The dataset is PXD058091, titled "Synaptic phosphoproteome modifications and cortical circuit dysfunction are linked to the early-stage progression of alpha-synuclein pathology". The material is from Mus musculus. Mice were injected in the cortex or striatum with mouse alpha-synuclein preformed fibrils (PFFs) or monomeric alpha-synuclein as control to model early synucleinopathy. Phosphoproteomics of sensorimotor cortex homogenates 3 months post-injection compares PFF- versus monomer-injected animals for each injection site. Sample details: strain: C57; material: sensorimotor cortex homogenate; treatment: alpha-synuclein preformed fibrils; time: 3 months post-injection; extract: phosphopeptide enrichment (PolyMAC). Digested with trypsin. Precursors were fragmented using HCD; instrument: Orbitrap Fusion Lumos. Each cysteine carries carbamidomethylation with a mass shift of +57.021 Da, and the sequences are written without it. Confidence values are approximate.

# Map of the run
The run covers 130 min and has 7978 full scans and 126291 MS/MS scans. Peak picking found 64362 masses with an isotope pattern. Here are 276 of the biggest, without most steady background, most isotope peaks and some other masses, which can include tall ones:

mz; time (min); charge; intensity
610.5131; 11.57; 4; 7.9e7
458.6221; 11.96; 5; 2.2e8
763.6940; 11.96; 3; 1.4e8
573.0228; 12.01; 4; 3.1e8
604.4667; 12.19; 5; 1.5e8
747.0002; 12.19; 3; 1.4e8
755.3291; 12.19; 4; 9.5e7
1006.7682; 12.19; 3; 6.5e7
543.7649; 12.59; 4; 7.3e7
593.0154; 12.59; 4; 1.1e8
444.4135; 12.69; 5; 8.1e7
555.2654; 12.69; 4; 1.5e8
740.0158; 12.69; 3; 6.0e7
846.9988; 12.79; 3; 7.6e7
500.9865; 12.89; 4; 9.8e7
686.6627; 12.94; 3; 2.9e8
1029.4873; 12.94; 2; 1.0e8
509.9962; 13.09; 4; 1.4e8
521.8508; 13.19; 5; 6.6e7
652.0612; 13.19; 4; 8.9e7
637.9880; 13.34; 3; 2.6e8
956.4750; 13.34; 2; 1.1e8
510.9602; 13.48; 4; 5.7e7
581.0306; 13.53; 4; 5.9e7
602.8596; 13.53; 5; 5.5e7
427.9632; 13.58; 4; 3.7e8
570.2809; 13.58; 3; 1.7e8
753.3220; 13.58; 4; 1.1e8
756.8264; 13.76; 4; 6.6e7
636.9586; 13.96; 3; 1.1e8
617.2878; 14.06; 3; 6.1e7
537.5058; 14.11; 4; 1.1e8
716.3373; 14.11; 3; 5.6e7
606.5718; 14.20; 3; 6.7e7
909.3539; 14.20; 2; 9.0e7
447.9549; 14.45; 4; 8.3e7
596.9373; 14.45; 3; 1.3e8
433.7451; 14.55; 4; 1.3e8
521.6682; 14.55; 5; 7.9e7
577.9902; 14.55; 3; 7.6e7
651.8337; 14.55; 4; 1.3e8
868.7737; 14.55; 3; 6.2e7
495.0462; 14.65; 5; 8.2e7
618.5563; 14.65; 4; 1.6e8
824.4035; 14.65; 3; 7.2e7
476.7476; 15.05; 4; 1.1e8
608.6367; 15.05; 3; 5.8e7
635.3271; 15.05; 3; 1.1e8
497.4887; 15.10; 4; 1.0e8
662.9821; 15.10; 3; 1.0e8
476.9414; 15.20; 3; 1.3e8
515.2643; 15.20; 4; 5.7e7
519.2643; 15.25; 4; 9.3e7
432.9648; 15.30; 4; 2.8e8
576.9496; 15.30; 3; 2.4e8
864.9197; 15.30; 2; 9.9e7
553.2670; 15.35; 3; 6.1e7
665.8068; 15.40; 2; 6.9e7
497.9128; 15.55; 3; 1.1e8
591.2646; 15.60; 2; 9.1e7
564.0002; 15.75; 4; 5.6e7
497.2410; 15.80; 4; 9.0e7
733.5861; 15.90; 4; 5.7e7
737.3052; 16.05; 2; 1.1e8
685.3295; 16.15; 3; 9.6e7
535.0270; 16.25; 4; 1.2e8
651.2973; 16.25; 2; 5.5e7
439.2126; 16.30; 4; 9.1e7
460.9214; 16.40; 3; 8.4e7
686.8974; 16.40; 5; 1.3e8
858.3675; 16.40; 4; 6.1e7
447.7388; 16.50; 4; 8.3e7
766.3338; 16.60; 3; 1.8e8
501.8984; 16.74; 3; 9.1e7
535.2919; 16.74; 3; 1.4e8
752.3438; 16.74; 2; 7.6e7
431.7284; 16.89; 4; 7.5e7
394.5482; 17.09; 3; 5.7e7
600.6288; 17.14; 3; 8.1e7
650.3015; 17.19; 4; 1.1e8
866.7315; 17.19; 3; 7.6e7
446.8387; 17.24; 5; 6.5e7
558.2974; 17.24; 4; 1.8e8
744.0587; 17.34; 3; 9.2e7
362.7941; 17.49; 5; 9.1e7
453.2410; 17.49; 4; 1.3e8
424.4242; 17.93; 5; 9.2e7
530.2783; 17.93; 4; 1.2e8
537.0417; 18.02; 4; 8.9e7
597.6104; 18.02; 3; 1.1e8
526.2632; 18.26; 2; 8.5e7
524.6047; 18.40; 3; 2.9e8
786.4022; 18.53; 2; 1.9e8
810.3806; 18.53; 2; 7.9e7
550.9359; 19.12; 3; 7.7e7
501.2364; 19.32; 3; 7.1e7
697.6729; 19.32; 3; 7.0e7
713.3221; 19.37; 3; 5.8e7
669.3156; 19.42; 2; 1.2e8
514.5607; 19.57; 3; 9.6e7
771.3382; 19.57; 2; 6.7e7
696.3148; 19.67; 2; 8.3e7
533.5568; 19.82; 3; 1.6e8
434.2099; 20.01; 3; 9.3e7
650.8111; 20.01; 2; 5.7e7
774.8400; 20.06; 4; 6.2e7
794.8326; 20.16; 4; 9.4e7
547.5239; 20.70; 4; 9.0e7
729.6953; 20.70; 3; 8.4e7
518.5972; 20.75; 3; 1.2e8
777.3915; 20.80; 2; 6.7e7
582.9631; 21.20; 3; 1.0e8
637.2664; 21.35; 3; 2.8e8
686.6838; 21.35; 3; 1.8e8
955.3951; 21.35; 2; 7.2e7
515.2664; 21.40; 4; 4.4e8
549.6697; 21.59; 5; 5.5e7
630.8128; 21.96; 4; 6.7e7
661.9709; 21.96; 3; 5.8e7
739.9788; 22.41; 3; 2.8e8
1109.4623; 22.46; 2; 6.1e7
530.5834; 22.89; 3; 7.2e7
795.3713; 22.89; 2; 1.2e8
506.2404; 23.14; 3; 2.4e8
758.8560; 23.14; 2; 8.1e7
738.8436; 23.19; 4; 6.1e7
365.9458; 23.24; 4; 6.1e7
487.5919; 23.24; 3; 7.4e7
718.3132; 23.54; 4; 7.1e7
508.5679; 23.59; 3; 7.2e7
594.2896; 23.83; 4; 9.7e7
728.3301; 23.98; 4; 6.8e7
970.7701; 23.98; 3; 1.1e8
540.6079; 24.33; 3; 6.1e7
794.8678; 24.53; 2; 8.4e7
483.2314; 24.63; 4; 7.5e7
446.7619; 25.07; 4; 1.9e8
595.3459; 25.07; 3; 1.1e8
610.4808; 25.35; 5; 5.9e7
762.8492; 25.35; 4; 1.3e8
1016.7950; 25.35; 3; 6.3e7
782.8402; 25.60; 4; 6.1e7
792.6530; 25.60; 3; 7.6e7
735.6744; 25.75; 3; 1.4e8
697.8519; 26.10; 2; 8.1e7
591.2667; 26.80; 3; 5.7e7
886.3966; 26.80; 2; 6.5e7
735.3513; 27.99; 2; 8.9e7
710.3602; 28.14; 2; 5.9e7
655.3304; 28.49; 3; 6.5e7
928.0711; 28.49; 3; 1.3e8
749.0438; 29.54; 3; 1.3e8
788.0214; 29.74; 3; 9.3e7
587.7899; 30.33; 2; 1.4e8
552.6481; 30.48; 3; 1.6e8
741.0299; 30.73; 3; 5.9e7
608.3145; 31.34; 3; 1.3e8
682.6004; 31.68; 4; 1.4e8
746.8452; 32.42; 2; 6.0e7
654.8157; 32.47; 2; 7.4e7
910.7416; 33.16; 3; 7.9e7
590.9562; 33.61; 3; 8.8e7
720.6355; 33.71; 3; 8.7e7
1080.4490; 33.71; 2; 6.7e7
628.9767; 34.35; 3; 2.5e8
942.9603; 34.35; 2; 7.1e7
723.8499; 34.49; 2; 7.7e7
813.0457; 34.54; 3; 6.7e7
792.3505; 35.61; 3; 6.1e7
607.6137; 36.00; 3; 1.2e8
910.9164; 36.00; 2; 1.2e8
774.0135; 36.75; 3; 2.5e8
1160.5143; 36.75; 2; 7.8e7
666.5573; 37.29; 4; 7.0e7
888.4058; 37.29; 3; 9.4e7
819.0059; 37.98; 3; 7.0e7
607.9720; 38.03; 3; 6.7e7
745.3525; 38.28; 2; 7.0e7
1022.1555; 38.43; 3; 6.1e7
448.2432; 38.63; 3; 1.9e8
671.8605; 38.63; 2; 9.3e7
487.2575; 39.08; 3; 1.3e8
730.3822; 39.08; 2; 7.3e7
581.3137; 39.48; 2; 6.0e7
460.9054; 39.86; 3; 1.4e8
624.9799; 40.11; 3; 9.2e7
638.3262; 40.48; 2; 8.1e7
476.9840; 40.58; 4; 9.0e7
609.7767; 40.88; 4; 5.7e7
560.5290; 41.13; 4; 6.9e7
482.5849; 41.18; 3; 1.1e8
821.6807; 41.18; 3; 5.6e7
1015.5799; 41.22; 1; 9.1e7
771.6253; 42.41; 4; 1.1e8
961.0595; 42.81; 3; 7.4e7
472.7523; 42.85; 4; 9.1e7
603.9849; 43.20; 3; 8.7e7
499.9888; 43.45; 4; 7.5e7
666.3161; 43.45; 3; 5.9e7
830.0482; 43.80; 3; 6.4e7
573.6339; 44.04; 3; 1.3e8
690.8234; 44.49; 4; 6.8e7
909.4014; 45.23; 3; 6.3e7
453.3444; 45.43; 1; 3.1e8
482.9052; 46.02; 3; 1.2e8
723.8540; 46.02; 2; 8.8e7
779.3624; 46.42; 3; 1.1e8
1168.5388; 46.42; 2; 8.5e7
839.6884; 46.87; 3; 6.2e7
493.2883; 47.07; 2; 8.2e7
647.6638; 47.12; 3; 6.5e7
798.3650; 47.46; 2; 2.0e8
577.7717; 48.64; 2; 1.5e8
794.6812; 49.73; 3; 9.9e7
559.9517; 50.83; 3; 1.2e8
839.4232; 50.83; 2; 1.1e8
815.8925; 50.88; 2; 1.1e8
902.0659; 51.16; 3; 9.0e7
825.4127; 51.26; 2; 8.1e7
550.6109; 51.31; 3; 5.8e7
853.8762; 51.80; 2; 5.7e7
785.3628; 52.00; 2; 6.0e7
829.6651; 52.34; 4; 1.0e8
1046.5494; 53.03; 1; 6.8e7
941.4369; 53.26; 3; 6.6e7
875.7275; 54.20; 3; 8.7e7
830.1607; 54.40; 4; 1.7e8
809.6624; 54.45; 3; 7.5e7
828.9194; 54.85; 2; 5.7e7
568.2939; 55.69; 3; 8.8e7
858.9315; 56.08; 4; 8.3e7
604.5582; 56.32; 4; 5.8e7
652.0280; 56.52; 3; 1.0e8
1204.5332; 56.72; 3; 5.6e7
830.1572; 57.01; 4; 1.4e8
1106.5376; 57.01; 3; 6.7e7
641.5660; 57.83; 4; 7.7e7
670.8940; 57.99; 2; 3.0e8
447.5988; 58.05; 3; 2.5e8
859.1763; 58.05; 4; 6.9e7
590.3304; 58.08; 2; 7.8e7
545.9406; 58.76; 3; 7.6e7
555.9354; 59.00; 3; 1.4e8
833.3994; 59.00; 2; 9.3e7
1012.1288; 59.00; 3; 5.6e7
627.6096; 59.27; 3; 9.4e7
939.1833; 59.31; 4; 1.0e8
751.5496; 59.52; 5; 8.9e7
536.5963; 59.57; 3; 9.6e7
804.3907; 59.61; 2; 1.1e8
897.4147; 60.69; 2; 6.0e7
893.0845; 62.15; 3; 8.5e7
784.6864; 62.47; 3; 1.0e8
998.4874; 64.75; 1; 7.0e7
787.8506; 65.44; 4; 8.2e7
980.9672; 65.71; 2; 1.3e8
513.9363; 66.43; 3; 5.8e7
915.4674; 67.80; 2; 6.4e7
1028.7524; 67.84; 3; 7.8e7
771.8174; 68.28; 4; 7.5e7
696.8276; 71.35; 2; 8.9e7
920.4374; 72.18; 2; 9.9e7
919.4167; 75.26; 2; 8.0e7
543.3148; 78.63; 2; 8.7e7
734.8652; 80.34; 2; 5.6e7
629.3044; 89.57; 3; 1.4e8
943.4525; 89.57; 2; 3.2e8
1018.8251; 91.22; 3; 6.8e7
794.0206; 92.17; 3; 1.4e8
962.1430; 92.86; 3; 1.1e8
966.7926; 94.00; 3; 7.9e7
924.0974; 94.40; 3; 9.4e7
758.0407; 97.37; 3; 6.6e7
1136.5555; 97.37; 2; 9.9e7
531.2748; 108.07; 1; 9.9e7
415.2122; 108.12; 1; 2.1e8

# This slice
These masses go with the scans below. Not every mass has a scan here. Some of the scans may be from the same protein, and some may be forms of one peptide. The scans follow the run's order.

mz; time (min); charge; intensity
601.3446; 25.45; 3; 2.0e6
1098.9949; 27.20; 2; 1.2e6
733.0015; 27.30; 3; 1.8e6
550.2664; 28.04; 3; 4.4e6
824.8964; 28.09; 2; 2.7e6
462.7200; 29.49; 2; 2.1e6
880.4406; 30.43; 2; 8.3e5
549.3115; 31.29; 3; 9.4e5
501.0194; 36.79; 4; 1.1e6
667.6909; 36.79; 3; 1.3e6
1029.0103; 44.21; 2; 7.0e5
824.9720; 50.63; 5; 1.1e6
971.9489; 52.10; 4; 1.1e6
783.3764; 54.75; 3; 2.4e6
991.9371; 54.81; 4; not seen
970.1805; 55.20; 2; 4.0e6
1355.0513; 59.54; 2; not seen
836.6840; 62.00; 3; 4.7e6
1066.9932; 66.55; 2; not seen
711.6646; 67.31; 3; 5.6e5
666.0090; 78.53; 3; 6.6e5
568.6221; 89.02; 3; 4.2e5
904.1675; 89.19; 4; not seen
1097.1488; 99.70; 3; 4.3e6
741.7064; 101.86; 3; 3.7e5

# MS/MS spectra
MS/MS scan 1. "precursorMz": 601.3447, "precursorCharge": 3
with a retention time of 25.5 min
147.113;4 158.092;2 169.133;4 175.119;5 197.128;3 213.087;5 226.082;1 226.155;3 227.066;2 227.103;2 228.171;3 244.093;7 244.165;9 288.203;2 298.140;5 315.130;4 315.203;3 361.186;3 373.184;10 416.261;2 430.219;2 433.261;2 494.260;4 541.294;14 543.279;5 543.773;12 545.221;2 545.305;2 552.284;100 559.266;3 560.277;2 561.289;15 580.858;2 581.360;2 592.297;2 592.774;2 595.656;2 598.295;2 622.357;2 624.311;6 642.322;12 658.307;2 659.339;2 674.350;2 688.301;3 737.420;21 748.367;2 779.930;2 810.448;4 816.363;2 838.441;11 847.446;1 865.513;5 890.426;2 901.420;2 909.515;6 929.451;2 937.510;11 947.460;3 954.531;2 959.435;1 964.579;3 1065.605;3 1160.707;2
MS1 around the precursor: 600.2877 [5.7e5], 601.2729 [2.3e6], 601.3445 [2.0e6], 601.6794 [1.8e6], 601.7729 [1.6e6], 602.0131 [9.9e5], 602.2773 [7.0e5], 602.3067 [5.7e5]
Ions assigned: 147.11 -> y1 +K, 244.17 -> y2 +P, 315.20 -> y3 +A, 541.29 -> y5 +PE, 737.42 -> y7 +PV, 865.51 -> y8 +K, 433.26 -> y8++, 964.58 -> y9 +V, 1160.71 -> y11 +PV, 580.86 -> y11++, 373.18 -> b3 +RTD, 642.32 -> b6 +PAT, 838.44 -> b8 +PV, 937.51 -> b9 +V, 1065.61 -> b10 +K, 779.93 -> b15++, 226.16 -> y2-H2O, 622.36 -> y6-H2O, 624.31 -> b6-H2O, 361.19 -> b7-H2O++, 810.45 -> a8, 909.52 -> a9, 298.14 -> int. PEA, 494.26 -> int. PVPEA, 581.36 -> y11++ isotope
Suggested sequence: RTDPATPVVKPVPEAPK [99%]
Protein: Protein bassoon (Bsn, O88737)

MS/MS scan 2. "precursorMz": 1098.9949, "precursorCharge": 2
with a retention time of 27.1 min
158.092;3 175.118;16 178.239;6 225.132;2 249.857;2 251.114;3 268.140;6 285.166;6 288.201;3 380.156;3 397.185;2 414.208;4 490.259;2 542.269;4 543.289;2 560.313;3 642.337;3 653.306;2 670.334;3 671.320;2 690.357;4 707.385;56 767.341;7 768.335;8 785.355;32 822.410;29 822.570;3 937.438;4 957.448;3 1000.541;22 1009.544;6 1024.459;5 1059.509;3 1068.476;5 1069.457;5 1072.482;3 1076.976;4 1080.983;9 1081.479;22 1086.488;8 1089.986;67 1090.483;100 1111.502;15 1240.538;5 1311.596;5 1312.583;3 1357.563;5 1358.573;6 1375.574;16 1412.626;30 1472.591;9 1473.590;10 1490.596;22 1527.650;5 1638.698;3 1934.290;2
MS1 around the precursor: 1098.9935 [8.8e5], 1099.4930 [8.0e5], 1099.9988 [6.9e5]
Ions assigned: 175.12 -> y1 +R, 288.20 -> y2 +L, 560.31 -> y5 +GSQ, 707.39 -> y6 +F, 822.41 -> y7 +D, 937.44 -> y8 +D, 1024.46 -> y9 +S, 1111.50 -> y10 +S, 1240.54 -> y11 +E, 1311.60 -> y12 +A, 1412.63 -> y13 +T, 1527.65 -> y14 +D, 285.17 -> b2 +QR, 414.21 -> b3 +E, 542.27 -> b4 +Q, 670.33 -> b5 +Q, 785.36 -> b6 +D, 957.45 -> b8 +TA, 1086.49 -> b9 +E, 1375.57 -> b12 +SSD, 1490.60 -> b13 +D, 158.09 -> y1-NH3, 543.29 -> y5-NH3, 690.36 -> y6-NH3, 1638.70 -> y15-NH3, 268.14 -> b2-NH3, 397.19 -> b3-NH3, 653.31 -> b5-NH3, 767.34 -> b6-H2O, 768.34 -> b6-NH3, 1068.48 -> b9-H2O, 1069.46 -> b9-NH3, 1357.56 -> b12-H2O, 1472.59 -> b13-H2O, 1473.59 -> b13-NH3, 1089.99 -> p-H2O++, 1090.48 -> p-NH3++, 1358.57 -> b12-H2O isotope
Suggested sequence: QREQQDTAESSDDFGSQLR [99%]
Protein: Protein bassoon (Bsn, O88737)

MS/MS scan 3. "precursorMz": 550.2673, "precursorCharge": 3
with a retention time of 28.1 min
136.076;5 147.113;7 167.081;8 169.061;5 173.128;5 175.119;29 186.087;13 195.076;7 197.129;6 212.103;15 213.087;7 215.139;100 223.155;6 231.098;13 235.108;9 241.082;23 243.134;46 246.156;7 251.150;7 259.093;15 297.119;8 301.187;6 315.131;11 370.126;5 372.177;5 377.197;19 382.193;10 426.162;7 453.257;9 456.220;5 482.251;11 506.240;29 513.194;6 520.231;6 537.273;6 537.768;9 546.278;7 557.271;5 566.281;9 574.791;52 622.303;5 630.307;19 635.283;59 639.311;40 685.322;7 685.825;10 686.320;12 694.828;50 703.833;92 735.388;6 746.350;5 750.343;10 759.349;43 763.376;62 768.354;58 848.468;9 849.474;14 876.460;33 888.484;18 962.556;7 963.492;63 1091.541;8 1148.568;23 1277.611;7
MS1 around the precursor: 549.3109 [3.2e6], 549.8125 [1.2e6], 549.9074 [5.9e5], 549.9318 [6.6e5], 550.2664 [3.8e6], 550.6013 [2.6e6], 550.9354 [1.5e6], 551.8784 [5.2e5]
Ions assigned: 175.12 -> y1 +R, 246.16 -> y2 +A, 377.20 -> y3 +M, 506.24 -> y4 +E, 635.28 -> y5 +E, 763.38 -> y6 +K, 382.19 -> y6++, 876.46 -> y7 +L, 963.49 -> y8 +S, 482.25 -> y8++, 546.28 -> y9++ +Q, 1148.57 -> y10 +G, 574.79 -> y10++, 1277.61 -> y11 +E, 639.31 -> y11++, 703.83 -> y12++ +E, 768.35 -> y13++ +E, 243.13 -> b2 +LE, 372.18 -> b3 +E, 746.35 -> y6-NH3, 537.27 -> y9-H2O++, 537.77 -> y9-NH3++, 566.28 -> y10-NH3++, 630.31 -> y11-H2O++, 694.83 -> y12-H2O++, 759.35 -> y13-H2O++, 215.14 -> a2, 186.09 -> int. GQ, 231.10 -> int. EE-CO, 241.08 -> int. EE-H2O, 259.09 -> int. EE, 297.12 -> int. EGQ-H2O, 315.13 -> int. EGQ
Suggested sequence: LEEEGQSLKEEMAR [99%]
Protein: Glial fibrillary acidic protein (Gfap, P03995)

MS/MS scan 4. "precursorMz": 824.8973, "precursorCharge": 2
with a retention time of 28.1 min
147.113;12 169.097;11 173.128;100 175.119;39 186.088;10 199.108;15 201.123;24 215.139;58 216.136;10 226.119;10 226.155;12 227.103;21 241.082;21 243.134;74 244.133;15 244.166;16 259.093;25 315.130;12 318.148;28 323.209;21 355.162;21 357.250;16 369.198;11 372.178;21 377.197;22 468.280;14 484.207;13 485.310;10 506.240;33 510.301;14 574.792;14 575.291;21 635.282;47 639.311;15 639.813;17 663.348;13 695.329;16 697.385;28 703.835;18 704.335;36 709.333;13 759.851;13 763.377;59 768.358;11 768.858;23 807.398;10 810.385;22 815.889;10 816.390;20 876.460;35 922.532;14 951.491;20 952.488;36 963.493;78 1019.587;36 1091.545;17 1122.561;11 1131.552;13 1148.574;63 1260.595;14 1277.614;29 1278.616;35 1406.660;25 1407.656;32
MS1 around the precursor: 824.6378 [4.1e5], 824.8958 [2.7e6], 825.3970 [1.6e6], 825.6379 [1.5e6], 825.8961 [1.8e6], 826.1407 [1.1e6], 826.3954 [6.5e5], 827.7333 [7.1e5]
The same neutral mass as scan 3, in a different charge state and at about the same time. The peaks in common include scan 3's y7, y8, y10, y10++, y11, y11++, y12++ and y13++.
Ions assigned: 175.12 -> y1 +R, 377.20 -> y3 +MA, 506.24 -> y4 +E, 635.28 -> y5 +E, 763.38 -> y6 +K, 876.46 -> y7 +L, 963.49 -> y8 +S, 1091.55 -> y9 +Q, 1148.57 -> y10 +G, 574.79 -> y10++, 1277.61 -> y11 +E, 639.31 -> y11++, 1406.66 -> y12 +E, 703.84 -> y12++, 768.36 -> y13++ +E, 243.13 -> b2 +LE, 372.18 -> b3 +E, 1131.55 -> y10-NH3, 1260.60 -> y11-NH3, 215.14 -> a2, 815.89 -> p-H2O++, 816.39 -> p-NH3++, 173.13 -> int. SL-CO, 186.09 -> int. GQ, 201.12 -> int. SL, 241.08 -> int. EE-H2O, 259.09 -> int. EE, 315.13 -> int. EGQ, 639.81 -> y11++ isotope, 1278.62 -> y11 isotope, 1407.66 -> y12 isotope
Suggested sequence: LEEEGQSLKEEMAR [99%]
Protein: Glial fibrillary acidic protein (Gfap, P03995)

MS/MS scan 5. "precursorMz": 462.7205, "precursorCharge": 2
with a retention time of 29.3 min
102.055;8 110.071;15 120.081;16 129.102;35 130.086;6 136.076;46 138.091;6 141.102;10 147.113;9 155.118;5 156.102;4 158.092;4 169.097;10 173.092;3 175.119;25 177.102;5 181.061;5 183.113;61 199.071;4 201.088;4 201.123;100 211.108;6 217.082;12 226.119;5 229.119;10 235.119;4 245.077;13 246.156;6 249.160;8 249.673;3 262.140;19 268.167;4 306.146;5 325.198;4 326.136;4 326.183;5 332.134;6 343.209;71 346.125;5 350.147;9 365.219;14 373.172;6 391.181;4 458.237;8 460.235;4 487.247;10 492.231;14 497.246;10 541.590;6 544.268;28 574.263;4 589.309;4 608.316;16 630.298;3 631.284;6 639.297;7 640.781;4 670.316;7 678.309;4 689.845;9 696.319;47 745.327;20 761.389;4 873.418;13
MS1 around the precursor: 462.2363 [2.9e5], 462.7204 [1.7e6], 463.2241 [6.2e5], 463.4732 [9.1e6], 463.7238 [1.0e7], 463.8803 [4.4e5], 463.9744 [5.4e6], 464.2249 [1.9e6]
Ions assigned: 147.11 -> y1 +K, 262.14 -> y2 +D, 391.18 -> y3 +E, 492.23 -> y4 +T, 639.30 -> y5 +F, 696.32 -> y6 +G, 229.12 -> b2 +DL, 129.10 -> y1-H2O, 130.09 -> y1-NH3, 373.17 -> y3-H2O, 678.31 -> y6-H2O, 211.11 -> b2-H2O, 201.12 -> a2, 306.15 -> int. GFT, 346.13 -> int. TED, 102.06 -> Imm-E, 120.08 -> Imm-F
Suggested sequence: DLGFTEDK [99%]
Protein: Protein bassoon (Bsn, O88737)

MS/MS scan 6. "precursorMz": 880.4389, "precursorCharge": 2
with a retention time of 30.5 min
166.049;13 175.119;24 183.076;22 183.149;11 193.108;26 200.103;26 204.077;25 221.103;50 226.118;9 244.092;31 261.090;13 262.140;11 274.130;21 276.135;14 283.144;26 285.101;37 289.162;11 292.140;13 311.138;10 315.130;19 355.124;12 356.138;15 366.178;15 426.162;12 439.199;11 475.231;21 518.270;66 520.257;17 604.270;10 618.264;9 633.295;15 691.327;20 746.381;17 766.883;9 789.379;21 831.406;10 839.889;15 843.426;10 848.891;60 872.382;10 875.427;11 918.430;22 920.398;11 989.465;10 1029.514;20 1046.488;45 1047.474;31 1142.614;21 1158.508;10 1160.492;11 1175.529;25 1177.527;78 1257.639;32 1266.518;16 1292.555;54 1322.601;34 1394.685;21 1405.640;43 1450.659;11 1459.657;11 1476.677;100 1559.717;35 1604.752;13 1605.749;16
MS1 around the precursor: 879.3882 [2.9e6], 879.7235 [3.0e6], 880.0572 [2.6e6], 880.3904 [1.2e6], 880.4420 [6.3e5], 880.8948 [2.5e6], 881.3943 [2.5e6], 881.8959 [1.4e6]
Ions assigned: 175.12 -> y1 +R, 843.43 -> y8, 1029.51 -> y10 +SV, 1142.61 -> y11 +L, 1257.64 -> y12 +D, 1394.69 -> y13 +H, 366.18 -> b3 +VEH, 618.26 -> b5 +HD
Suggested sequence: VEHHDLSVAGLQSPDR [90%]
Protein: Rho guanine nucleotide exchange factor 12 (Arhgef12, Q8R4H2)
Probably co-isolated: HM[+15.9949]ALDMGNEIDTQNR [z=2] - 285.10 -> b2, 289.16 -> y2, 356.14 -> b3, 518.27 -> y4, 633.30 -> y5, 746.38 -> y6, 989.47 -> y8, 1046.49 -> y9, 1177.53 -> y10, 1292.56 -> y11, 1405.64 -> y12, 1476.68 -> y13

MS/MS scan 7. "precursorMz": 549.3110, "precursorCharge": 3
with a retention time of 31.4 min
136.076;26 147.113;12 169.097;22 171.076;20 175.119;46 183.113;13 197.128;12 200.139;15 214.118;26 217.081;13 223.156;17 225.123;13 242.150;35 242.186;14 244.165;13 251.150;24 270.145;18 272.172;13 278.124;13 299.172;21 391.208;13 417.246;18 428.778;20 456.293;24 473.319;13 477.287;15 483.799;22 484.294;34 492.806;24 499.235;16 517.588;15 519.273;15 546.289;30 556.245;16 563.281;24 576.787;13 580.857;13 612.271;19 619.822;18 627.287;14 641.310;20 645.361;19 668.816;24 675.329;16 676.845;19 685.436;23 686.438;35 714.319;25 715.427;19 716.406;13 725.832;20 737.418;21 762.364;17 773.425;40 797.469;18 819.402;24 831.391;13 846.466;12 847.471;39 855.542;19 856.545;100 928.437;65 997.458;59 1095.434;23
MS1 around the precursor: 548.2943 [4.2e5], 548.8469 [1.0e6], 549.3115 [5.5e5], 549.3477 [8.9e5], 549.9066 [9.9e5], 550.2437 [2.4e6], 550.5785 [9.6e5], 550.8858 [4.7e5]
Relative to scan 1, the neutral mass is about 156.10 Da lighter. Shared peaks include that scan's y1, y2, y7 and y11++. Shifted by that mass: scan 1's b3 to 217.08 (b2 here).
Ions assigned: 147.11 -> y1 +K, 244.17 -> y2 +P, 737.42 -> y7, 580.86 -> y11++, 715.43 -> y14++ +PAT, 477.29 -> y14+++, 217.08 -> b2 +TD
Suggested sequence: TDPATPVVKPVPEAPK [90%]
Protein: Protein bassoon (Bsn, O88737)

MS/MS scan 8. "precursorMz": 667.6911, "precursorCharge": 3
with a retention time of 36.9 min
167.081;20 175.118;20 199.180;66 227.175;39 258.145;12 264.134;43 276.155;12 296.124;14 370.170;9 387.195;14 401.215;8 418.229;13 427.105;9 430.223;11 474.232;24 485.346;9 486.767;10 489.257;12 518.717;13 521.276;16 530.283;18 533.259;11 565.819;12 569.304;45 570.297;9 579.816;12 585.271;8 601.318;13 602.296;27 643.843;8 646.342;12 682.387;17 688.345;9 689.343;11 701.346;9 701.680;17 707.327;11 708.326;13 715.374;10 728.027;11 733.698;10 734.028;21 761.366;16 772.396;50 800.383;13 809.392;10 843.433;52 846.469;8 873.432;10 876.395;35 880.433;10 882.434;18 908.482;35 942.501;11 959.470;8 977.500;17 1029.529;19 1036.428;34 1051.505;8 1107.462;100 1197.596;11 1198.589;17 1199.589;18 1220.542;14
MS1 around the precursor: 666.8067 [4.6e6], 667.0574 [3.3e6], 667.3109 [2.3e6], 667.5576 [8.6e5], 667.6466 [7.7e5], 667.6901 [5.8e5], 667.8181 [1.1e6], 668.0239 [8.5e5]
Against scan 6, the neutral mass is about 241.19 Da heavier. Shared peaks include that scan's y1, y8 and y10.
Ions assigned: 175.12 -> y1 +R, 387.20 -> y3 +PD, 474.23 -> y4 +S, 602.30 -> y5 +Q, 715.37 -> y6 +L, 772.40 -> y7 +G, 843.43 -> y8 +A, 942.50 -> y9 +V, 1029.53 -> y10 +S, 880.43 -> y16++, 430.22 -> b7++, 486.77 -> b8++ +L, 530.28 -> b9++ +S, 579.82 -> b10++ +V, 643.84 -> b12++ +AG, 370.17 -> y3-NH3, 585.27 -> y5-NH3, 689.34 -> y13-NH3++, 521.28 -> b9-H2O++, 258.15 -> int. SVA
Suggested sequence: LKVEHHDLSVAGLQSPDR [99%]
Protein: Rho guanine nucleotide exchange factor 12 (Arhgef12, Q8R4H2)
Probably co-isolated: ILACDDLDEAAK [z=2] - 227.18 -> b2, 418.23 -> y4, 533.26 -> y5, 646.34 -> y6, 761.37 -> y7, 876.40 -> y8, 1036.43 -> y9, 1107.46 -> y10, 1220.54 -> y11

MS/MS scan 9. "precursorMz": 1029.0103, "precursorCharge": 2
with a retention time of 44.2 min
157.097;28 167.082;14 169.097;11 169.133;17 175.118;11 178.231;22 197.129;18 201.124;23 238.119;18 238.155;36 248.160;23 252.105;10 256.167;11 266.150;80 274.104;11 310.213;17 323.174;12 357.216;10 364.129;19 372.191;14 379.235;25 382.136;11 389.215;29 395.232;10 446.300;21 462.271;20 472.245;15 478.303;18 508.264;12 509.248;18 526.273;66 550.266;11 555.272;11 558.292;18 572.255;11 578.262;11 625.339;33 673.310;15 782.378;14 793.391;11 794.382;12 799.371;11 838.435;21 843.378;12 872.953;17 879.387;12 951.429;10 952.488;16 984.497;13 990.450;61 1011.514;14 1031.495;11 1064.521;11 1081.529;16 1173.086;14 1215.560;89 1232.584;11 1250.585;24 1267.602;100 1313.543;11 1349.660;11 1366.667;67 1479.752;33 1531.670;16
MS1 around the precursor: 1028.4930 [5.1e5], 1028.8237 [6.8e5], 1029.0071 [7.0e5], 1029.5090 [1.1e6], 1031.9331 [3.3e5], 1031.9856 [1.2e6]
Ions assigned: 389.22 -> y3 +NQK, 526.27 -> y4 +H, 625.34 -> y5 +V, 952.49 -> y8 +NNV, 1081.53 -> y9 +E, 1267.60 -> y11 +GE, 1366.67 -> y12 +V, 1479.75 -> y13 +L, 838.44 -> y15++ +PV, 382.14 -> b3 +ITS[+79.9663], 578.26 -> b5 +PV, 372.19 -> y3-NH3, 508.26 -> y4-H2O, 509.25 -> y4-NH3, 1064.52 -> y9-NH3, 1250.59 -> y11-NH3, 1349.66 -> y12-NH3, 872.95 -> y16-H3PO4++, 197.13 -> b2-H2O, 364.13 -> b3-H2O, 550.27 -> a5, 310.21 -> int. PVL
Suggested sequence: ITS[+79.9663]PVLVGEENNVVHNQK [95%]
Protein: Rho guanine nucleotide exchange factor 12 (Arhgef12, Q8R4H2)

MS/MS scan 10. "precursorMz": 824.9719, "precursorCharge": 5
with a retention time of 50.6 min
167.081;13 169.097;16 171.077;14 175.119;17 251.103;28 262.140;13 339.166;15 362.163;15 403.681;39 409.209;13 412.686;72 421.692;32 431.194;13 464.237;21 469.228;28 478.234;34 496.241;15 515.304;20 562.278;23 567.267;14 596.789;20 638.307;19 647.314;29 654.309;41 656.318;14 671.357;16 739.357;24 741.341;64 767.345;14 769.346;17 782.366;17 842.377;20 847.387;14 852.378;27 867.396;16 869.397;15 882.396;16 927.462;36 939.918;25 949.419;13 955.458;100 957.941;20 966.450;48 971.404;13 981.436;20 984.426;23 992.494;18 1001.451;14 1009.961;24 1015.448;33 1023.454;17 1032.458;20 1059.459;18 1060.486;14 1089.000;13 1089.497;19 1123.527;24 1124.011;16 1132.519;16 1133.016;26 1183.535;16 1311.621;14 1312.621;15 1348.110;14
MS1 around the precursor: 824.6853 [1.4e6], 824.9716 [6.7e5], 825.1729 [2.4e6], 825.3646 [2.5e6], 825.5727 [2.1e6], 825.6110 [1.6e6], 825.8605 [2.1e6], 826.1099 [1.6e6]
Ions assigned: 175.12 -> y1 +R, 515.30 -> y4 +PSR, 769.35 -> y6 +SS[+79.9663], 971.40 -> y8 +SD, 1015.45 -> y18++, 567.27 -> b5, 741.34 -> b7 +SS, 842.38 -> b8 +T, 421.69 -> b8++, 955.46 -> b9 +L, 478.23 -> b9++, 562.28 -> b11++ +PA, 1311.62 -> b13 +ST, 656.32 -> b13++, 671.36 -> y6-H3PO4, 767.35 -> y14-H3PO4++, 867.40 -> y16-H3PO4++, 966.45 -> y18-H3PO4++, 1009.96 -> y19-H3PO4++, 1060.49 -> y20-H3PO4++, 1089.00 -> y21-H3PO4++, 1132.52 -> y22-H3PO4++, 362.16 -> b7-H2O++, 412.69 -> b8-H2O++, 469.23 -> b9-H2O++, 596.79 -> b12-H2O++, 647.31 -> b13-H2O++, 739.36 -> b15-H2O++, 927.46 -> a9, 169.10 -> int. PA, 251.10 -> int. SY, 1089.50 -> y21-H3PO4++ isotope, 1133.02 -> y22-H3PO4++ isotope, 1312.62 -> b13 isotope
Suggested sequence: SRGEHSSTLPASTPSYTSGTSPTSLSSLEEDSDSS[+79.9663]PSRR [65%]; SRGEHSSTLPASTPSYTSGTSPTSLSSLEEDSDS[+79.9663]SPSRR [10%]
Protein: Protein bassoon (Bsn, O88737), if the peptide is right

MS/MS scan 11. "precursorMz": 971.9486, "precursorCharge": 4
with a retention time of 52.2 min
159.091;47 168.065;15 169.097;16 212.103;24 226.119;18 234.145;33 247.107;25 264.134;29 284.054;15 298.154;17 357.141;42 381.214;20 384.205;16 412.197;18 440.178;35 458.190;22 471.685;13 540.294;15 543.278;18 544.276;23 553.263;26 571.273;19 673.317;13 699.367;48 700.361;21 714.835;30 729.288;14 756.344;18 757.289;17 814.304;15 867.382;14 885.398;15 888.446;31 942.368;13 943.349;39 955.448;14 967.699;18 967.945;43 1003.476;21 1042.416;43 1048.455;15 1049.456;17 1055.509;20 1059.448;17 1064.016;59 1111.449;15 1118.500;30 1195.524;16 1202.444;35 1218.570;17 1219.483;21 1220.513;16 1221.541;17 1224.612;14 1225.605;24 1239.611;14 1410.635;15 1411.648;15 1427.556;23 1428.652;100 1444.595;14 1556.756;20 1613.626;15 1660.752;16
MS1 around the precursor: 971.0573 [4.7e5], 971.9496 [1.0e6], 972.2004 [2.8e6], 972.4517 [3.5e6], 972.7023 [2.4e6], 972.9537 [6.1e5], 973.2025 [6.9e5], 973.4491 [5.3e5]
Ions assigned: 1221.54 -> y11, 1195.52 -> y23++, 955.45 -> b9, 412.20 -> b4-H2O, 553.26 -> b11-H2O++, 967.70 -> p-NH3++++, 967.95 -> p-NH3++++ isotope
Suggested sequence: SRGEHSSTLPASTPSYTSGTSPTSLSSLEEDSDSSPSR [60%]
Protein: Protein bassoon (Bsn, O88737), if the peptide is right

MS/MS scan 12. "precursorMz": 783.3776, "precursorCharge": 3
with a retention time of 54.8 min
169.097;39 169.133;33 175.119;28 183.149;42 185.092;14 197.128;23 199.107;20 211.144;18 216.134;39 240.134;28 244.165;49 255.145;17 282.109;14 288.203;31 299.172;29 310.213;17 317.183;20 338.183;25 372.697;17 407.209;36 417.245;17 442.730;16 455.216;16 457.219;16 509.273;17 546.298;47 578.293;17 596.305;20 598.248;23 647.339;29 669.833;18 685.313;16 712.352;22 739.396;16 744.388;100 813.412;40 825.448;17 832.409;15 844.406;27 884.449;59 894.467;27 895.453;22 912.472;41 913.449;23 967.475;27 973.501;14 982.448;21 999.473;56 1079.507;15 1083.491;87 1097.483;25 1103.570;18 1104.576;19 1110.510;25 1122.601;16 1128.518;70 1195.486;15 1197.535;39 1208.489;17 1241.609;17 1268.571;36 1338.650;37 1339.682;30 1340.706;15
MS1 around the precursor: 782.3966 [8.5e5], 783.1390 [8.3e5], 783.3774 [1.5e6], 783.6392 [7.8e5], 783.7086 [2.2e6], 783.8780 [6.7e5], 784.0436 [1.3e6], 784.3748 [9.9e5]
Ions assigned: 175.12 -> y1 +R, 288.20 -> y2 +L, 417.25 -> y3 +E, 647.34 -> y5 +TE, 744.39 -> y6 +P, 372.70 -> y6++, 216.13 -> b2 +SK, 317.18 -> b3 +T, 712.35 -> b7, 825.45 -> b8 +L, 912.47 -> b9 +S, 1122.60 -> b11 +PI, 813.41 -> y7-H3PO4, 407.21 -> y7-H3PO4++, 884.45 -> y8-H3PO4, 442.73 -> y8-H3PO4++, 999.47 -> y9-H3PO4, 1128.52 -> y10-H3PO4, 1208.49 -> y10-H2O, 1241.61 -> y11-H3PO4, 1338.65 -> y12-H3PO4, 669.83 -> y12-H3PO4++, 967.48 -> y18-H3PO4++, 199.11 -> b2-NH3, 299.17 -> b3-H2O, 894.47 -> b9-H2O, 895.45 -> b9-NH3, 183.15 -> int. PI-CO, 185.09 -> int. PS, 211.14 -> int. PI, 455.22 -> int. PIED, 509.27 -> int. PPSNL, 596.31 -> int. PPSNLS
Suggested sequence: SKTPPSNLSPIEDAS[+79.9663]PTEELR [90%]
Protein: Protein bassoon (Bsn, O88737)

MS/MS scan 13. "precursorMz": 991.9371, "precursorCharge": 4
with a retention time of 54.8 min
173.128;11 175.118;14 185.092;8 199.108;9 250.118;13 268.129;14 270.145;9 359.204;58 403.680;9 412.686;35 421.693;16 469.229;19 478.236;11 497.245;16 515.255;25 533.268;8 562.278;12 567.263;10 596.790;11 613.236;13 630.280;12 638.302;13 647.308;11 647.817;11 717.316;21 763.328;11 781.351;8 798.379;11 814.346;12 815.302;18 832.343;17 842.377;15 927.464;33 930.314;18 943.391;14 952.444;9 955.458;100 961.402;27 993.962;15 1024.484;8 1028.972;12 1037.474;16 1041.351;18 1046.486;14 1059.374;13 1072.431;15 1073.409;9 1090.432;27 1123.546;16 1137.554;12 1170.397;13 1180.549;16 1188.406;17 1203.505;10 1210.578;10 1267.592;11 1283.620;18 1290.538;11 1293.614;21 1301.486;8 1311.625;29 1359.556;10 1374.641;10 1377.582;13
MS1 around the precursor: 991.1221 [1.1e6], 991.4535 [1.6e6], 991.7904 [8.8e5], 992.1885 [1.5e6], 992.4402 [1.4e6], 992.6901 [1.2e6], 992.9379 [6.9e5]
Ions assigned: 175.12 -> y1 +R, 359.20 -> y3 +PS, 613.24 -> y5 +SS[+79.9663], 815.30 -> y7 +SD, 930.31 -> y8 +D, 1059.37 -> y9 +E, 1188.41 -> y10 +E, 1301.49 -> y11 +L, 567.26 -> b5, 842.38 -> b8 +SST, 421.69 -> b8++, 955.46 -> b9 +L, 478.24 -> b9++, 1123.55 -> b11 +PA, 562.28 -> b11++, 1210.58 -> b12 +S, 1311.63 -> b13 +T, 952.44 -> b19++, 1046.49 -> b21++ +TS, 515.26 -> y5-H3PO4, 630.28 -> y6-H3PO4, 717.32 -> y7-H3PO4, 832.34 -> y8-H3PO4, 1041.35 -> y9-H2O, 1090.43 -> y10-H3PO4, 1170.40 -> y10-H2O, 1203.51 -> y11-H3PO4, 1290.54 -> y12-H3PO4, 1377.58 -> y13-H3PO4, 412.69 -> b8-H2O++, 469.23 -> b9-H2O++, 596.79 -> b12-H2O++, 1293.61 -> b13-H2O, 647.31 -> b13-H2O++, 993.96 -> b20-H2O++, 1037.47 -> b21-H2O++, 1180.55 -> b24-NH3++, 927.46 -> a9, 185.09 -> int. PS, 199.11 -> int. TP
Suggested sequence: SRGEHSSTLPASTPSYTSGTSPTSLSSLEEDSDSS[+79.9663]PSR [70%]; SRGEHSSTLPASTPSYTSGTSPTSLSSLEEDSDS[+79.9663]SPSR [25%]
Protein: Protein bassoon (Bsn, O88737)

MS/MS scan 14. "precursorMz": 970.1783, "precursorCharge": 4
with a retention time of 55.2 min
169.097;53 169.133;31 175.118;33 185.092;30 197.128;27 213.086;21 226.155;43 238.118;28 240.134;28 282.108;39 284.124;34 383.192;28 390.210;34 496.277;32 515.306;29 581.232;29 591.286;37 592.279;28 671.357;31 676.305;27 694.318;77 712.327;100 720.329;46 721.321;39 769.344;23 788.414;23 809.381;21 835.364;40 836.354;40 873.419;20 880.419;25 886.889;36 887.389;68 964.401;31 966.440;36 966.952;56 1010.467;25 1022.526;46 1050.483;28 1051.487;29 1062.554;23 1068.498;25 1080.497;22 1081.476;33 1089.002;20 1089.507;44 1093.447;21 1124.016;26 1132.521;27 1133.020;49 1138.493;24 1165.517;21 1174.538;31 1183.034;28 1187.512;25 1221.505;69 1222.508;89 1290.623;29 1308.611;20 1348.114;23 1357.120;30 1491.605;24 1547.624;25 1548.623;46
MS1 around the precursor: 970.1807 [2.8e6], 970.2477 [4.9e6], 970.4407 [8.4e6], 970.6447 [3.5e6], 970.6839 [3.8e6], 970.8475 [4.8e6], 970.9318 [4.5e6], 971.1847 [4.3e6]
Ions assigned: 175.12 -> y1 +R, 515.31 -> y4 +PSR, 769.34 -> y6 +SS[+79.9663], 712.33 -> b7, 809.38 -> b8 +P, 880.42 -> b9 +A, 1068.50 -> b11 +ST, 1124.02 -> b23++, 671.36 -> y6-H3PO4, 873.42 -> y8-H3PO4, 1089.00 -> y21-H3PO4++, 1132.52 -> y22-H3PO4++, 1183.03 -> y23-H3PO4++, 581.23 -> b6-H2O, 694.32 -> b7-H2O, 1050.48 -> b11-H2O, 1051.49 -> b11-H2O isotope, 1089.51 -> y21-H3PO4++ isotope, 1133.02 -> y22-H3PO4++ isotope
Suggested sequence: GEHSSTLPASTPSYTSGTSPTSLSSLEEDSDSS[+79.9663]PSRR [60%]; GEHSSTLPASTPSYTSGTSPTSLSSLEEDSDS[+79.9663]SPSRR [15%]
Protein: Protein bassoon (Bsn, O88737), if the peptide is right

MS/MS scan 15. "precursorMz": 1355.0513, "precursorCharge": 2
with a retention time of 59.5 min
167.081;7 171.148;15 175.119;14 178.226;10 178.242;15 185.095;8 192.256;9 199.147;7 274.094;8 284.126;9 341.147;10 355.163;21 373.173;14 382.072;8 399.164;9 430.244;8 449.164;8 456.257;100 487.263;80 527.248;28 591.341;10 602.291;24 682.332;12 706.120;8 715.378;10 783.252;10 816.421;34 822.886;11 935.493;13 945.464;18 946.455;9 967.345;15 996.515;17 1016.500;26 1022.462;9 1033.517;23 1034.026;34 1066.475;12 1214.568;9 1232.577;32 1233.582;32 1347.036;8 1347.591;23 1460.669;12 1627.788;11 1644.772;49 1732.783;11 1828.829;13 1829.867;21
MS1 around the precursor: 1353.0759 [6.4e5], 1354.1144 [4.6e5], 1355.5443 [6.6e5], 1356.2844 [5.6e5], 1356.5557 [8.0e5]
Ions assigned: 175.12 -> y1 +R, 430.24 -> y4 +GPT, 487.26 -> y5 +G, 602.29 -> y6 +D, 715.38 -> y7 +L, 816.42 -> y8 +T, 945.46 -> y9 +E, 1016.50 -> y10 +A, 1232.58 -> y12 +SE, 1347.59 -> y13 +D, 1460.67 -> y14 +L, 1644.77 -> y16 +PS, 822.89 -> y16++, 1214.57 -> y12-H2O, 783.25 -> b7-H3PO4, 967.35 -> b9-H3PO4, 1233.58 -> y12 isotope
Suggested sequence: SSCSEYS[+79.9663]PSPSLDSEAETLDGGPTR [40%]; SSCS[+79.9663]EYSPSPSLDSEAETLDGGPTR [20%]; S[+79.9663]SCSEYSPSPSLDSEAETLDGGPTR [20%]; SS[+79.9663]CSEYSPSPSLDSEAETLDGGPTR [15%]
Protein: Protein bassoon (Bsn, O88737)

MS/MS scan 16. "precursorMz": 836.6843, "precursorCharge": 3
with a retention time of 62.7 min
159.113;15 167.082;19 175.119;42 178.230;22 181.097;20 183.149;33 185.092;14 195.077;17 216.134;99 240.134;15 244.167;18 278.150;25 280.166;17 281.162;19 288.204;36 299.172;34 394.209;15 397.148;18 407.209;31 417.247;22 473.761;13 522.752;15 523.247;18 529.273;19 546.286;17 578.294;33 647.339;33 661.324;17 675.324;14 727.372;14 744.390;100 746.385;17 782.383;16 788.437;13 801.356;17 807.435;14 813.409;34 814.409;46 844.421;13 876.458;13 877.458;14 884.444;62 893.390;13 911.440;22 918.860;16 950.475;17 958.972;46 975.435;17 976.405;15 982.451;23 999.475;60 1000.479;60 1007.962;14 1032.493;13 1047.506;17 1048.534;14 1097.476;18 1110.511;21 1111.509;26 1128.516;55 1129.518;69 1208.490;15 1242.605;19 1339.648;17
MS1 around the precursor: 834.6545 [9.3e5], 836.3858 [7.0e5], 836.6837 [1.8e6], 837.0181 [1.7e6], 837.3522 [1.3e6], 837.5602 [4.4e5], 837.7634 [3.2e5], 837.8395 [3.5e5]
Compared with scan 12, the neutral mass is about 159.92 Da heavier. The peaks in common include scan 12's b2, y1, y2, y3, y5 and y6.
Ions assigned: 175.12 -> y1 +R, 288.20 -> y2 +L, 417.25 -> y3 +E, 546.29 -> y4 +E, 647.34 -> y5 +T, 744.39 -> y6 +P, 216.13 -> b2 +SK, 397.15 -> b3 +T[+79.9663], 813.41 -> y7-H3PO4, 407.21 -> y7-H3PO4++, 884.44 -> y8-H3PO4, 999.48 -> y9-H3PO4, 1128.52 -> y10-H3PO4, 1208.49 -> y10-H2O, 299.17 -> b3-H3PO4, 807.44 -> b8-H3PO4, 167.08 -> int. PS-H2O, 185.09 -> int. PS, 1000.48 -> y9-H3PO4 isotope, 1129.52 -> y10-H3PO4 isotope
Suggested sequence: SKT[+79.9663]PPSNLS[+79.9663]PIEDAS[+79.9663]PTEELR [90%]
Protein: Protein bassoon (Bsn, O88737)

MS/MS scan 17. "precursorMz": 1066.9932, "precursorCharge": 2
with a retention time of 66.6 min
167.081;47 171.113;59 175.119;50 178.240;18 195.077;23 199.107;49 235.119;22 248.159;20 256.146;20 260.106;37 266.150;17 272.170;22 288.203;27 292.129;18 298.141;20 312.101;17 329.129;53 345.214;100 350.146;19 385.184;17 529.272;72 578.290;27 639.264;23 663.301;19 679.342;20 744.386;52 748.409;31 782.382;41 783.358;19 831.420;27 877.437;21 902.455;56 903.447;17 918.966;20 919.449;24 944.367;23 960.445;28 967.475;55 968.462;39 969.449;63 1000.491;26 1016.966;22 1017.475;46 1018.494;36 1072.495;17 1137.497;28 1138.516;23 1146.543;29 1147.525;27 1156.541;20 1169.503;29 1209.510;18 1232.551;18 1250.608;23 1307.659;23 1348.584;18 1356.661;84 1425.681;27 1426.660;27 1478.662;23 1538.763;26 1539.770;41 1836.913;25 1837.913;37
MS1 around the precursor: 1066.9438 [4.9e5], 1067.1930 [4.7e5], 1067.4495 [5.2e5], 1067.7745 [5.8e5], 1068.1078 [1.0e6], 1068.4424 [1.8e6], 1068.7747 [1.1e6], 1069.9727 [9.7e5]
Compared with scan 12, this peptide measures about 215.14 Da lighter. Shared peaks include scan 12's y1, y2 and y6.
Ions assigned: 175.12 -> y1 +R, 288.20 -> y2 +L, 744.39 -> y6, 831.42 -> y7 +S, 902.46 -> y8 +A, 1017.48 -> y9 +D, 1356.66 -> y12 +PIE, 199.11 -> b2 +TP, 1425.68 -> y13-H3PO4, 1538.76 -> y14-H3PO4, 1836.91 -> y17-H3PO4, 967.48 -> y18-H3PO4++, 679.34 -> b7-H3PO4, 969.45 -> b9-H2O, 171.11 -> a2, 1539.77 -> y14-H3PO4 isotope, 1837.91 -> y17-H3PO4 isotope
Suggested sequence: TPPSNLS[+79.9663]PIEDASPTEELR [98%]
Protein: Protein bassoon (Bsn, O88737) (or a close relative)

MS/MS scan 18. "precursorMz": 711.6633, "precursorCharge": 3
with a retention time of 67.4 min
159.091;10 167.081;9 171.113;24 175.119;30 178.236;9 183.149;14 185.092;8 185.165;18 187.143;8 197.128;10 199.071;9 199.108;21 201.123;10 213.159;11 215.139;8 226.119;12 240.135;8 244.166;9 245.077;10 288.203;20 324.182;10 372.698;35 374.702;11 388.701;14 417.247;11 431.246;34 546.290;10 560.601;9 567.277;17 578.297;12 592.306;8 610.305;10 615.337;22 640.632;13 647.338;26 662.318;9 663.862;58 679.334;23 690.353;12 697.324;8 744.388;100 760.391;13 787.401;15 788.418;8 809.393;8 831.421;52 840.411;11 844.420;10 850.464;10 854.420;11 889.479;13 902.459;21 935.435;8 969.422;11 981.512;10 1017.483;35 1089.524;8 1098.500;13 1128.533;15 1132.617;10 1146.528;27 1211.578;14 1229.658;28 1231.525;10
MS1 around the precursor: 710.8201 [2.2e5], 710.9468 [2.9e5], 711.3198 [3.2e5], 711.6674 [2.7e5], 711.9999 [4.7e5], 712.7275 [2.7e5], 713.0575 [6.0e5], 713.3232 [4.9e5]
Same neutral mass as scan 17, at another charge. Shared peaks include that scan's b2, y1, y2, y6, y7, y8 and y9.
Ions assigned: 175.12 -> y1 +R, 288.20 -> y2 +L, 417.25 -> y3 +E, 546.29 -> y4 +E, 647.34 -> y5 +T, 744.39 -> y6 +P, 372.70 -> y6++, 831.42 -> y7 +S, 902.46 -> y8 +A, 1017.48 -> y9 +D, 1146.53 -> y10 +E, 199.11 -> b2 +TP, 1231.53 -> b11, 592.31 -> b6-H2O, 889.48 -> b9-H3PO4, 171.11 -> a2, 167.08 -> int. PS-H2O, 185.09 -> int. PS, 245.08 -> int. ED
Suggested sequence: TPPSNLS[+79.9663]PIEDASPTEELR [75%]; TPPS[+79.9663]NLSPIEDASPTEELR [20%]
Protein: Protein bassoon (Bsn, O88737) (or a close relative)

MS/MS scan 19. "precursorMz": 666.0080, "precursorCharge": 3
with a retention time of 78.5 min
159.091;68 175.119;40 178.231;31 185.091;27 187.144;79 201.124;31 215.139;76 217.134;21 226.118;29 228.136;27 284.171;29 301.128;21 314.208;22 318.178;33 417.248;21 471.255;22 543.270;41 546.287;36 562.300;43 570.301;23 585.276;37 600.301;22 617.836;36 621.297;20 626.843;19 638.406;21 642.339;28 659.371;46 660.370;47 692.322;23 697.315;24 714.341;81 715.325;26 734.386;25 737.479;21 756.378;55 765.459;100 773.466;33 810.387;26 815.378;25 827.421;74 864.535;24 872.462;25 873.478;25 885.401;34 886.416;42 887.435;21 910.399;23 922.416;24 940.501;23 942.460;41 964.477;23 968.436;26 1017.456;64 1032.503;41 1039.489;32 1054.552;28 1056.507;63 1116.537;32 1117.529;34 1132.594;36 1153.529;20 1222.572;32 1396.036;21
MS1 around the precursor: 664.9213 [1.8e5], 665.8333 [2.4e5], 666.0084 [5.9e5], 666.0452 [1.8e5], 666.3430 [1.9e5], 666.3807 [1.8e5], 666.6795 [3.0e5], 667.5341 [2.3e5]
Ions assigned: 284.17 -> y2 +HK, 543.27 -> y4 +MQ, 642.34 -> y5 +V, 756.38 -> y6 +N, 942.46 -> y7 +W, 1056.51 -> y8 +N, 471.26 -> b4, 600.30 -> b5 +E, 714.34 -> b6 +N, 827.42 -> b7 +I, 940.50 -> b8 +L, 1054.55 -> b9 +N, 1039.49 -> y8-NH3, 226.12 -> b2-NH3, 697.32 -> b6-NH3, 159.09 -> Imm-W
Suggested sequence: KNDIENILNWNVMQHK [99%]
Protein: Cytoplasmic aconitate hydratase (Aco1, P28271)
Probably co-isolated: DRLPLAVVGSNTIIEVNGK [z=3] - 318.18 -> y3, 417.25 -> y4, 546.29 -> y5, 659.37 -> y6, 765.46 -> b7, 864.54 -> b8

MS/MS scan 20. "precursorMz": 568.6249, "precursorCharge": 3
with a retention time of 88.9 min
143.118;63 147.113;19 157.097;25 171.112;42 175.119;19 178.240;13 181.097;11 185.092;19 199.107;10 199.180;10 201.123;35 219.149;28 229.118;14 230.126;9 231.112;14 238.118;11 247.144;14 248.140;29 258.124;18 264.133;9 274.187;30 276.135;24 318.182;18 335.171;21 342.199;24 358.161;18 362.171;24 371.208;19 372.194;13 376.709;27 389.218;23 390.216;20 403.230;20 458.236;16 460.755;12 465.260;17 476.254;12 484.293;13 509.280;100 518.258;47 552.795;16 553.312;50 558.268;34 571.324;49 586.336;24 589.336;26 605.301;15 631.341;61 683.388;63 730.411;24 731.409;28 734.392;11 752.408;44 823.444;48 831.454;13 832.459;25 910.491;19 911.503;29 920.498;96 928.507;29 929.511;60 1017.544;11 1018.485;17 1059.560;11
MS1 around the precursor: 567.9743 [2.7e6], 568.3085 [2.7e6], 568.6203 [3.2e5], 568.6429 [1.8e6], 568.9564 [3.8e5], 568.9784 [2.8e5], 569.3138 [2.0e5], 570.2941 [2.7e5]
Ions assigned: 147.11 -> y1 +K, 390.22 -> y3 +GW, 586.34 -> y5 +PV, 683.39 -> y6 +P, 342.20 -> y6++, 1018.49 -> y9 +PAS[+79.9663], 558.27 -> y10++ +P, 276.14 -> b2 +QF, 389.22 -> b3 +L, 589.34 -> b5 +IS, 752.41 -> y7-H3PO4, 376.71 -> y7-H3PO4++, 823.44 -> y8-H3PO4, 920.50 -> y9-H3PO4, 460.76 -> y9-H3PO4++, 1017.54 -> y10-H3PO4, 509.28 -> y10-H3PO4++, 552.80 -> y11-H3PO4++, 258.12 -> b2-H2O, 371.21 -> b3-H2O, 372.19 -> b3-NH3, 484.29 -> b4-H2O, 571.32 -> b5-H2O, 248.14 -> a2, 157.10 -> int. VG, 185.09 -> int. SP, 201.12 -> int. IS
Suggested sequence: QFLISPPAS[+79.9663]PPVGWK [99%]
Protein: Calcipressin-1 (Rcan1, Q9JHG6) (or a close relative)
Probably co-isolated: AVFVDLEPTVIDEVR [z=3] - 171.11 -> b2, 175.12 -> y1, 274.19 -> y2, 318.18 -> b3, 403.23 -> y3, 518.26 -> y4, 631.34 -> y5, 730.41 -> y6, 831.45 -> y7, 928.51 -> y8

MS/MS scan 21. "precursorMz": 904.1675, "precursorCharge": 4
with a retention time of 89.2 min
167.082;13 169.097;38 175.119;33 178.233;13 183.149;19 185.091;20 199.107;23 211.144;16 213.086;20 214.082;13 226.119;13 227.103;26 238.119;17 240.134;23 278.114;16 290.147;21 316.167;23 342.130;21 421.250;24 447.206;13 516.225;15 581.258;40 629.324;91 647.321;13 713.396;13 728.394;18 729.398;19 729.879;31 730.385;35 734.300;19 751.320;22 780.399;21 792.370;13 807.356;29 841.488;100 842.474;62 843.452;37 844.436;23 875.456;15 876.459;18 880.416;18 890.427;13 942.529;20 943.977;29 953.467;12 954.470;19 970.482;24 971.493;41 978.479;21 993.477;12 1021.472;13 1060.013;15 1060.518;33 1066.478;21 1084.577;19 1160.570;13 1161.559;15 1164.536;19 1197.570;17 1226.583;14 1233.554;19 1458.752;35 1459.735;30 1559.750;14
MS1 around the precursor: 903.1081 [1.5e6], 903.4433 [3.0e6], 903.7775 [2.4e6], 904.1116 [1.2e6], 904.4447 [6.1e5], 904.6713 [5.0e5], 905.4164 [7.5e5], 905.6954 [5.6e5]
Ions assigned: 841.49 -> y8, 421.25 -> y8++, 942.53 -> y9 +T, 1458.75 -> y15, 729.88 -> y15++, 780.40 -> y16++ +T, 943.98 -> y19++ +PTE, 751.32 -> b7, 1066.48 -> b10 +PAF, 629.32 -> y13-NH3++, 978.48 -> y20-H3PO4++, 1060.01 -> y21-H3PO4++, 214.08 -> b3-H2O, 734.30 -> b7-NH3, 316.17 -> int. PAF, 447.21 -> int. PAFM, 647.32 -> int. PAFMSL, 730.39 -> y15++ isotope, 1060.52 -> y21-H3PO4++ isotope
Suggested sequence: SGSEYNLPAFMSLYS[+79.9663]PTETPSGSSTTPSSGRPLK [85%]
Protein: Protein bassoon (Bsn, O88737)

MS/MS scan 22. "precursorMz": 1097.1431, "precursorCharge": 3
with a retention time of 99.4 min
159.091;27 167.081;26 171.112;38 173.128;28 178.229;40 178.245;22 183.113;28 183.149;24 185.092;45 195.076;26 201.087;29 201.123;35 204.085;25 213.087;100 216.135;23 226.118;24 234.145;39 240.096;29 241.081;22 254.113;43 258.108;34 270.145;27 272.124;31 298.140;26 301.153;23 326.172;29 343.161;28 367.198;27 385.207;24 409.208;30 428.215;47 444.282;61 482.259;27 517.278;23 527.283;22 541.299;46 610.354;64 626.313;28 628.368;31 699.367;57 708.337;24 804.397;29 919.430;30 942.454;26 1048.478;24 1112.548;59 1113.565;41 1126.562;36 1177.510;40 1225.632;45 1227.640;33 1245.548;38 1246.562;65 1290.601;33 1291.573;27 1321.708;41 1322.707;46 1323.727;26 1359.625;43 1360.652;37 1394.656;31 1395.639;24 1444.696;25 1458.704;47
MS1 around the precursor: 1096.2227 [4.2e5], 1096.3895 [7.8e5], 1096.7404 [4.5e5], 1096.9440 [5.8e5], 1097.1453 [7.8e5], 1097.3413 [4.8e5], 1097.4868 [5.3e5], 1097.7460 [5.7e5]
Ions assigned: 804.40 -> y7, 919.43 -> y8 +D, 1048.48 -> y9 +E, 1177.51 -> y10 +E, 1290.60 -> y11 +L, 201.12 -> b2 +SL, 183.11 -> b2-H2O, 270.15 -> b3-H2O, 1245.55 -> b12-H3PO4, 173.13 -> a2, 159.09 -> Imm-W
Suggested sequence: SLSIT[+79.9663]PEAFDSDEELGDILEEDDSLAWGR [40%]; S[+79.9663]LSITPEAFDSDEELGDILEEDDSLAWGR [30%]; SLS[+79.9663]ITPEAFDSDEELGDILEEDDSLAWGR [20%]
Protein: Protein bassoon (Bsn, O88737)

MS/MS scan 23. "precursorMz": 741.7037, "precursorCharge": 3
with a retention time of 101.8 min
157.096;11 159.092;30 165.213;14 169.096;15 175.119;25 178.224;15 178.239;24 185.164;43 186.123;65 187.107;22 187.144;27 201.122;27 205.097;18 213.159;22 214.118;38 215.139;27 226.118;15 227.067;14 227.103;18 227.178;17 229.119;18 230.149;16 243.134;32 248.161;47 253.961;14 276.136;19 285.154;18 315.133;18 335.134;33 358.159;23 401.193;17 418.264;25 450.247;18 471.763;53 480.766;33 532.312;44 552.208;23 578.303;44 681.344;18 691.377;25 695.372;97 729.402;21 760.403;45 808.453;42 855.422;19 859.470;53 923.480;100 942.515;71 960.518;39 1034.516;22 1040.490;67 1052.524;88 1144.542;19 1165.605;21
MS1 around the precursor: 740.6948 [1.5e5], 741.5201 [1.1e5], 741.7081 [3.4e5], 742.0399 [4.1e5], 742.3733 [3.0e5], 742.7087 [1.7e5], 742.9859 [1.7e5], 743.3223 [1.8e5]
Ions assigned: 248.16 -> y2 +TK, 418.26 -> y4 +GI, 532.31 -> y5 +N, 695.37 -> y6 +Y, 808.45 -> y7 +L, 923.48 -> y8 +D, 1052.52 -> y9 +E, 1165.61 -> y10 +L, 214.12 -> b2 +NV, 450.25 -> b4 +VH, 578.30 -> b5 +Q, 230.15 -> y2-H2O, 201.12 -> y4-NH3++, 1034.52 -> y9-H2O, 760.40 -> b7-H3PO4, 859.47 -> b8-H3PO4, 960.52 -> b9-H3PO4, 1040.49 -> b9-H2O, 480.77 -> b9-H3PO4++, 186.12 -> a2, 187.14 -> int. TL-CO, 215.14 -> int. TL, 229.12 -> int. DL, 243.13 -> int. LE, 285.15 -> int. NGI, 335.13 -> int. YNG, 358.16 -> int. LED
Suggested sequence: NVVHQLS[+79.9663]VTLEDLYNGITK [90%]
Protein: DnaJ homolog subfamily A member 4 (Dnaja4, Q9JMC3)

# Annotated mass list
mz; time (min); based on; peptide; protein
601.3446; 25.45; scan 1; RTDPATPVVKPVPEAPK; Bsn
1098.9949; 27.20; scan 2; QREQQDTAESSDDFGSQLR; Bsn
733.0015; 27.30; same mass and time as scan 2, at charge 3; QREQQDTAESSDDFGSQLR; Bsn
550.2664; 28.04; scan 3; LEEEGQSLKEEMAR; Gfap
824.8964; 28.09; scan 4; LEEEGQSLKEEMAR; Gfap
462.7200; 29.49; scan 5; DLGFTEDK; Bsn
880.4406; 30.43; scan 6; VEHHDLSVAGLQSPDR; Arhgef12
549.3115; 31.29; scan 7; TDPATPVVKPVPEAPK; Bsn
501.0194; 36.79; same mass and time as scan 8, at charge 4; LKVEHHDLSVAGLQSPDR; Arhgef12
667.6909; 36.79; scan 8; LKVEHHDLSVAGLQSPDR; Arhgef12
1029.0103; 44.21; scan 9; ITS[+79.9663]PVLVGEENNVVHNQK; Arhgef12
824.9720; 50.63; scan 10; SRGEHSSTLPASTPSYTSGTSPTSLSSLEEDSDSS[+79.9663]PSRR (uncertain); Bsn, if the peptide is right
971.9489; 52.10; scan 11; SRGEHSSTLPASTPSYTSGTSPTSLSSLEEDSDSSPSR (uncertain); Bsn, if the peptide is right
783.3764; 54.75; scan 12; SKTPPSNLSPIEDAS[+79.9663]PTEELR; Bsn
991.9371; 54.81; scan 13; SRGEHSSTLPASTPSYTSGTSPTSLSSLEEDSDSS[+79.9663]PSR (site uncertain); Bsn
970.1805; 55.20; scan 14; GEHSSTLPASTPSYTSGTSPTSLSSLEEDSDSS[+79.9663]PSRR (uncertain); Bsn, if the peptide is right
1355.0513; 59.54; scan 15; SSCSEYS[+79.9663]PSPSLDSEAETLDGGPTR (site uncertain); Bsn
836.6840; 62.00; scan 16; SKT[+79.9663]PPSNLS[+79.9663]PIEDAS[+79.9663]PTEELR; Bsn
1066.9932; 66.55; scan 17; TPPSNLS[+79.9663]PIEDASPTEELR; Bsn (or a close relative)
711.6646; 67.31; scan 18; TPPSNLS[+79.9663]PIEDASPTEELR (site uncertain); Bsn (or a close relative)
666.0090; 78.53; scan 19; KNDIENILNWNVMQHK; Aco1
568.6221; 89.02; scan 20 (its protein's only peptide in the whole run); QFLISPPAS[+79.9663]PPVGWK; Rcan1 (or a close relative) (rests on one peptide)
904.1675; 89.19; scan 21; SGSEYNLPAFMSLYS[+79.9663]PTETPSGSSTTPSSGRPLK; Bsn
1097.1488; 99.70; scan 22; SLSIT[+79.9663]PEAFDSDEELGDILEEDDSLAWGR (site uncertain); Bsn
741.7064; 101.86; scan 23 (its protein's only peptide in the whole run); NVVHQLS[+79.9663]VTLEDLYNGITK; Dnaja4 (rests on one peptide)

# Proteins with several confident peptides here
- Scans 1, 2, 5, 7, 12, 13, 15, 16, 17, 18, 21 and 22: 10 peptides of Protein bassoon (Bsn, O88737). These scans cover residues 654-670, 779-826, 985-1022, 1100-1120, 1131-1155, 1159-1192 and 1288-1295 of its 3942 residues. 1 of the peptides could also come from a close relative. Scans 10, 11 and 14 may belong here too.
- Scans 6, 8 and 9: 3 peptides of Rho guanine nucleotide exchange factor 12 (Arhgef12, Q8R4H2). These scans cover residues 188-205 and 1162-1179 of its 1543 residues.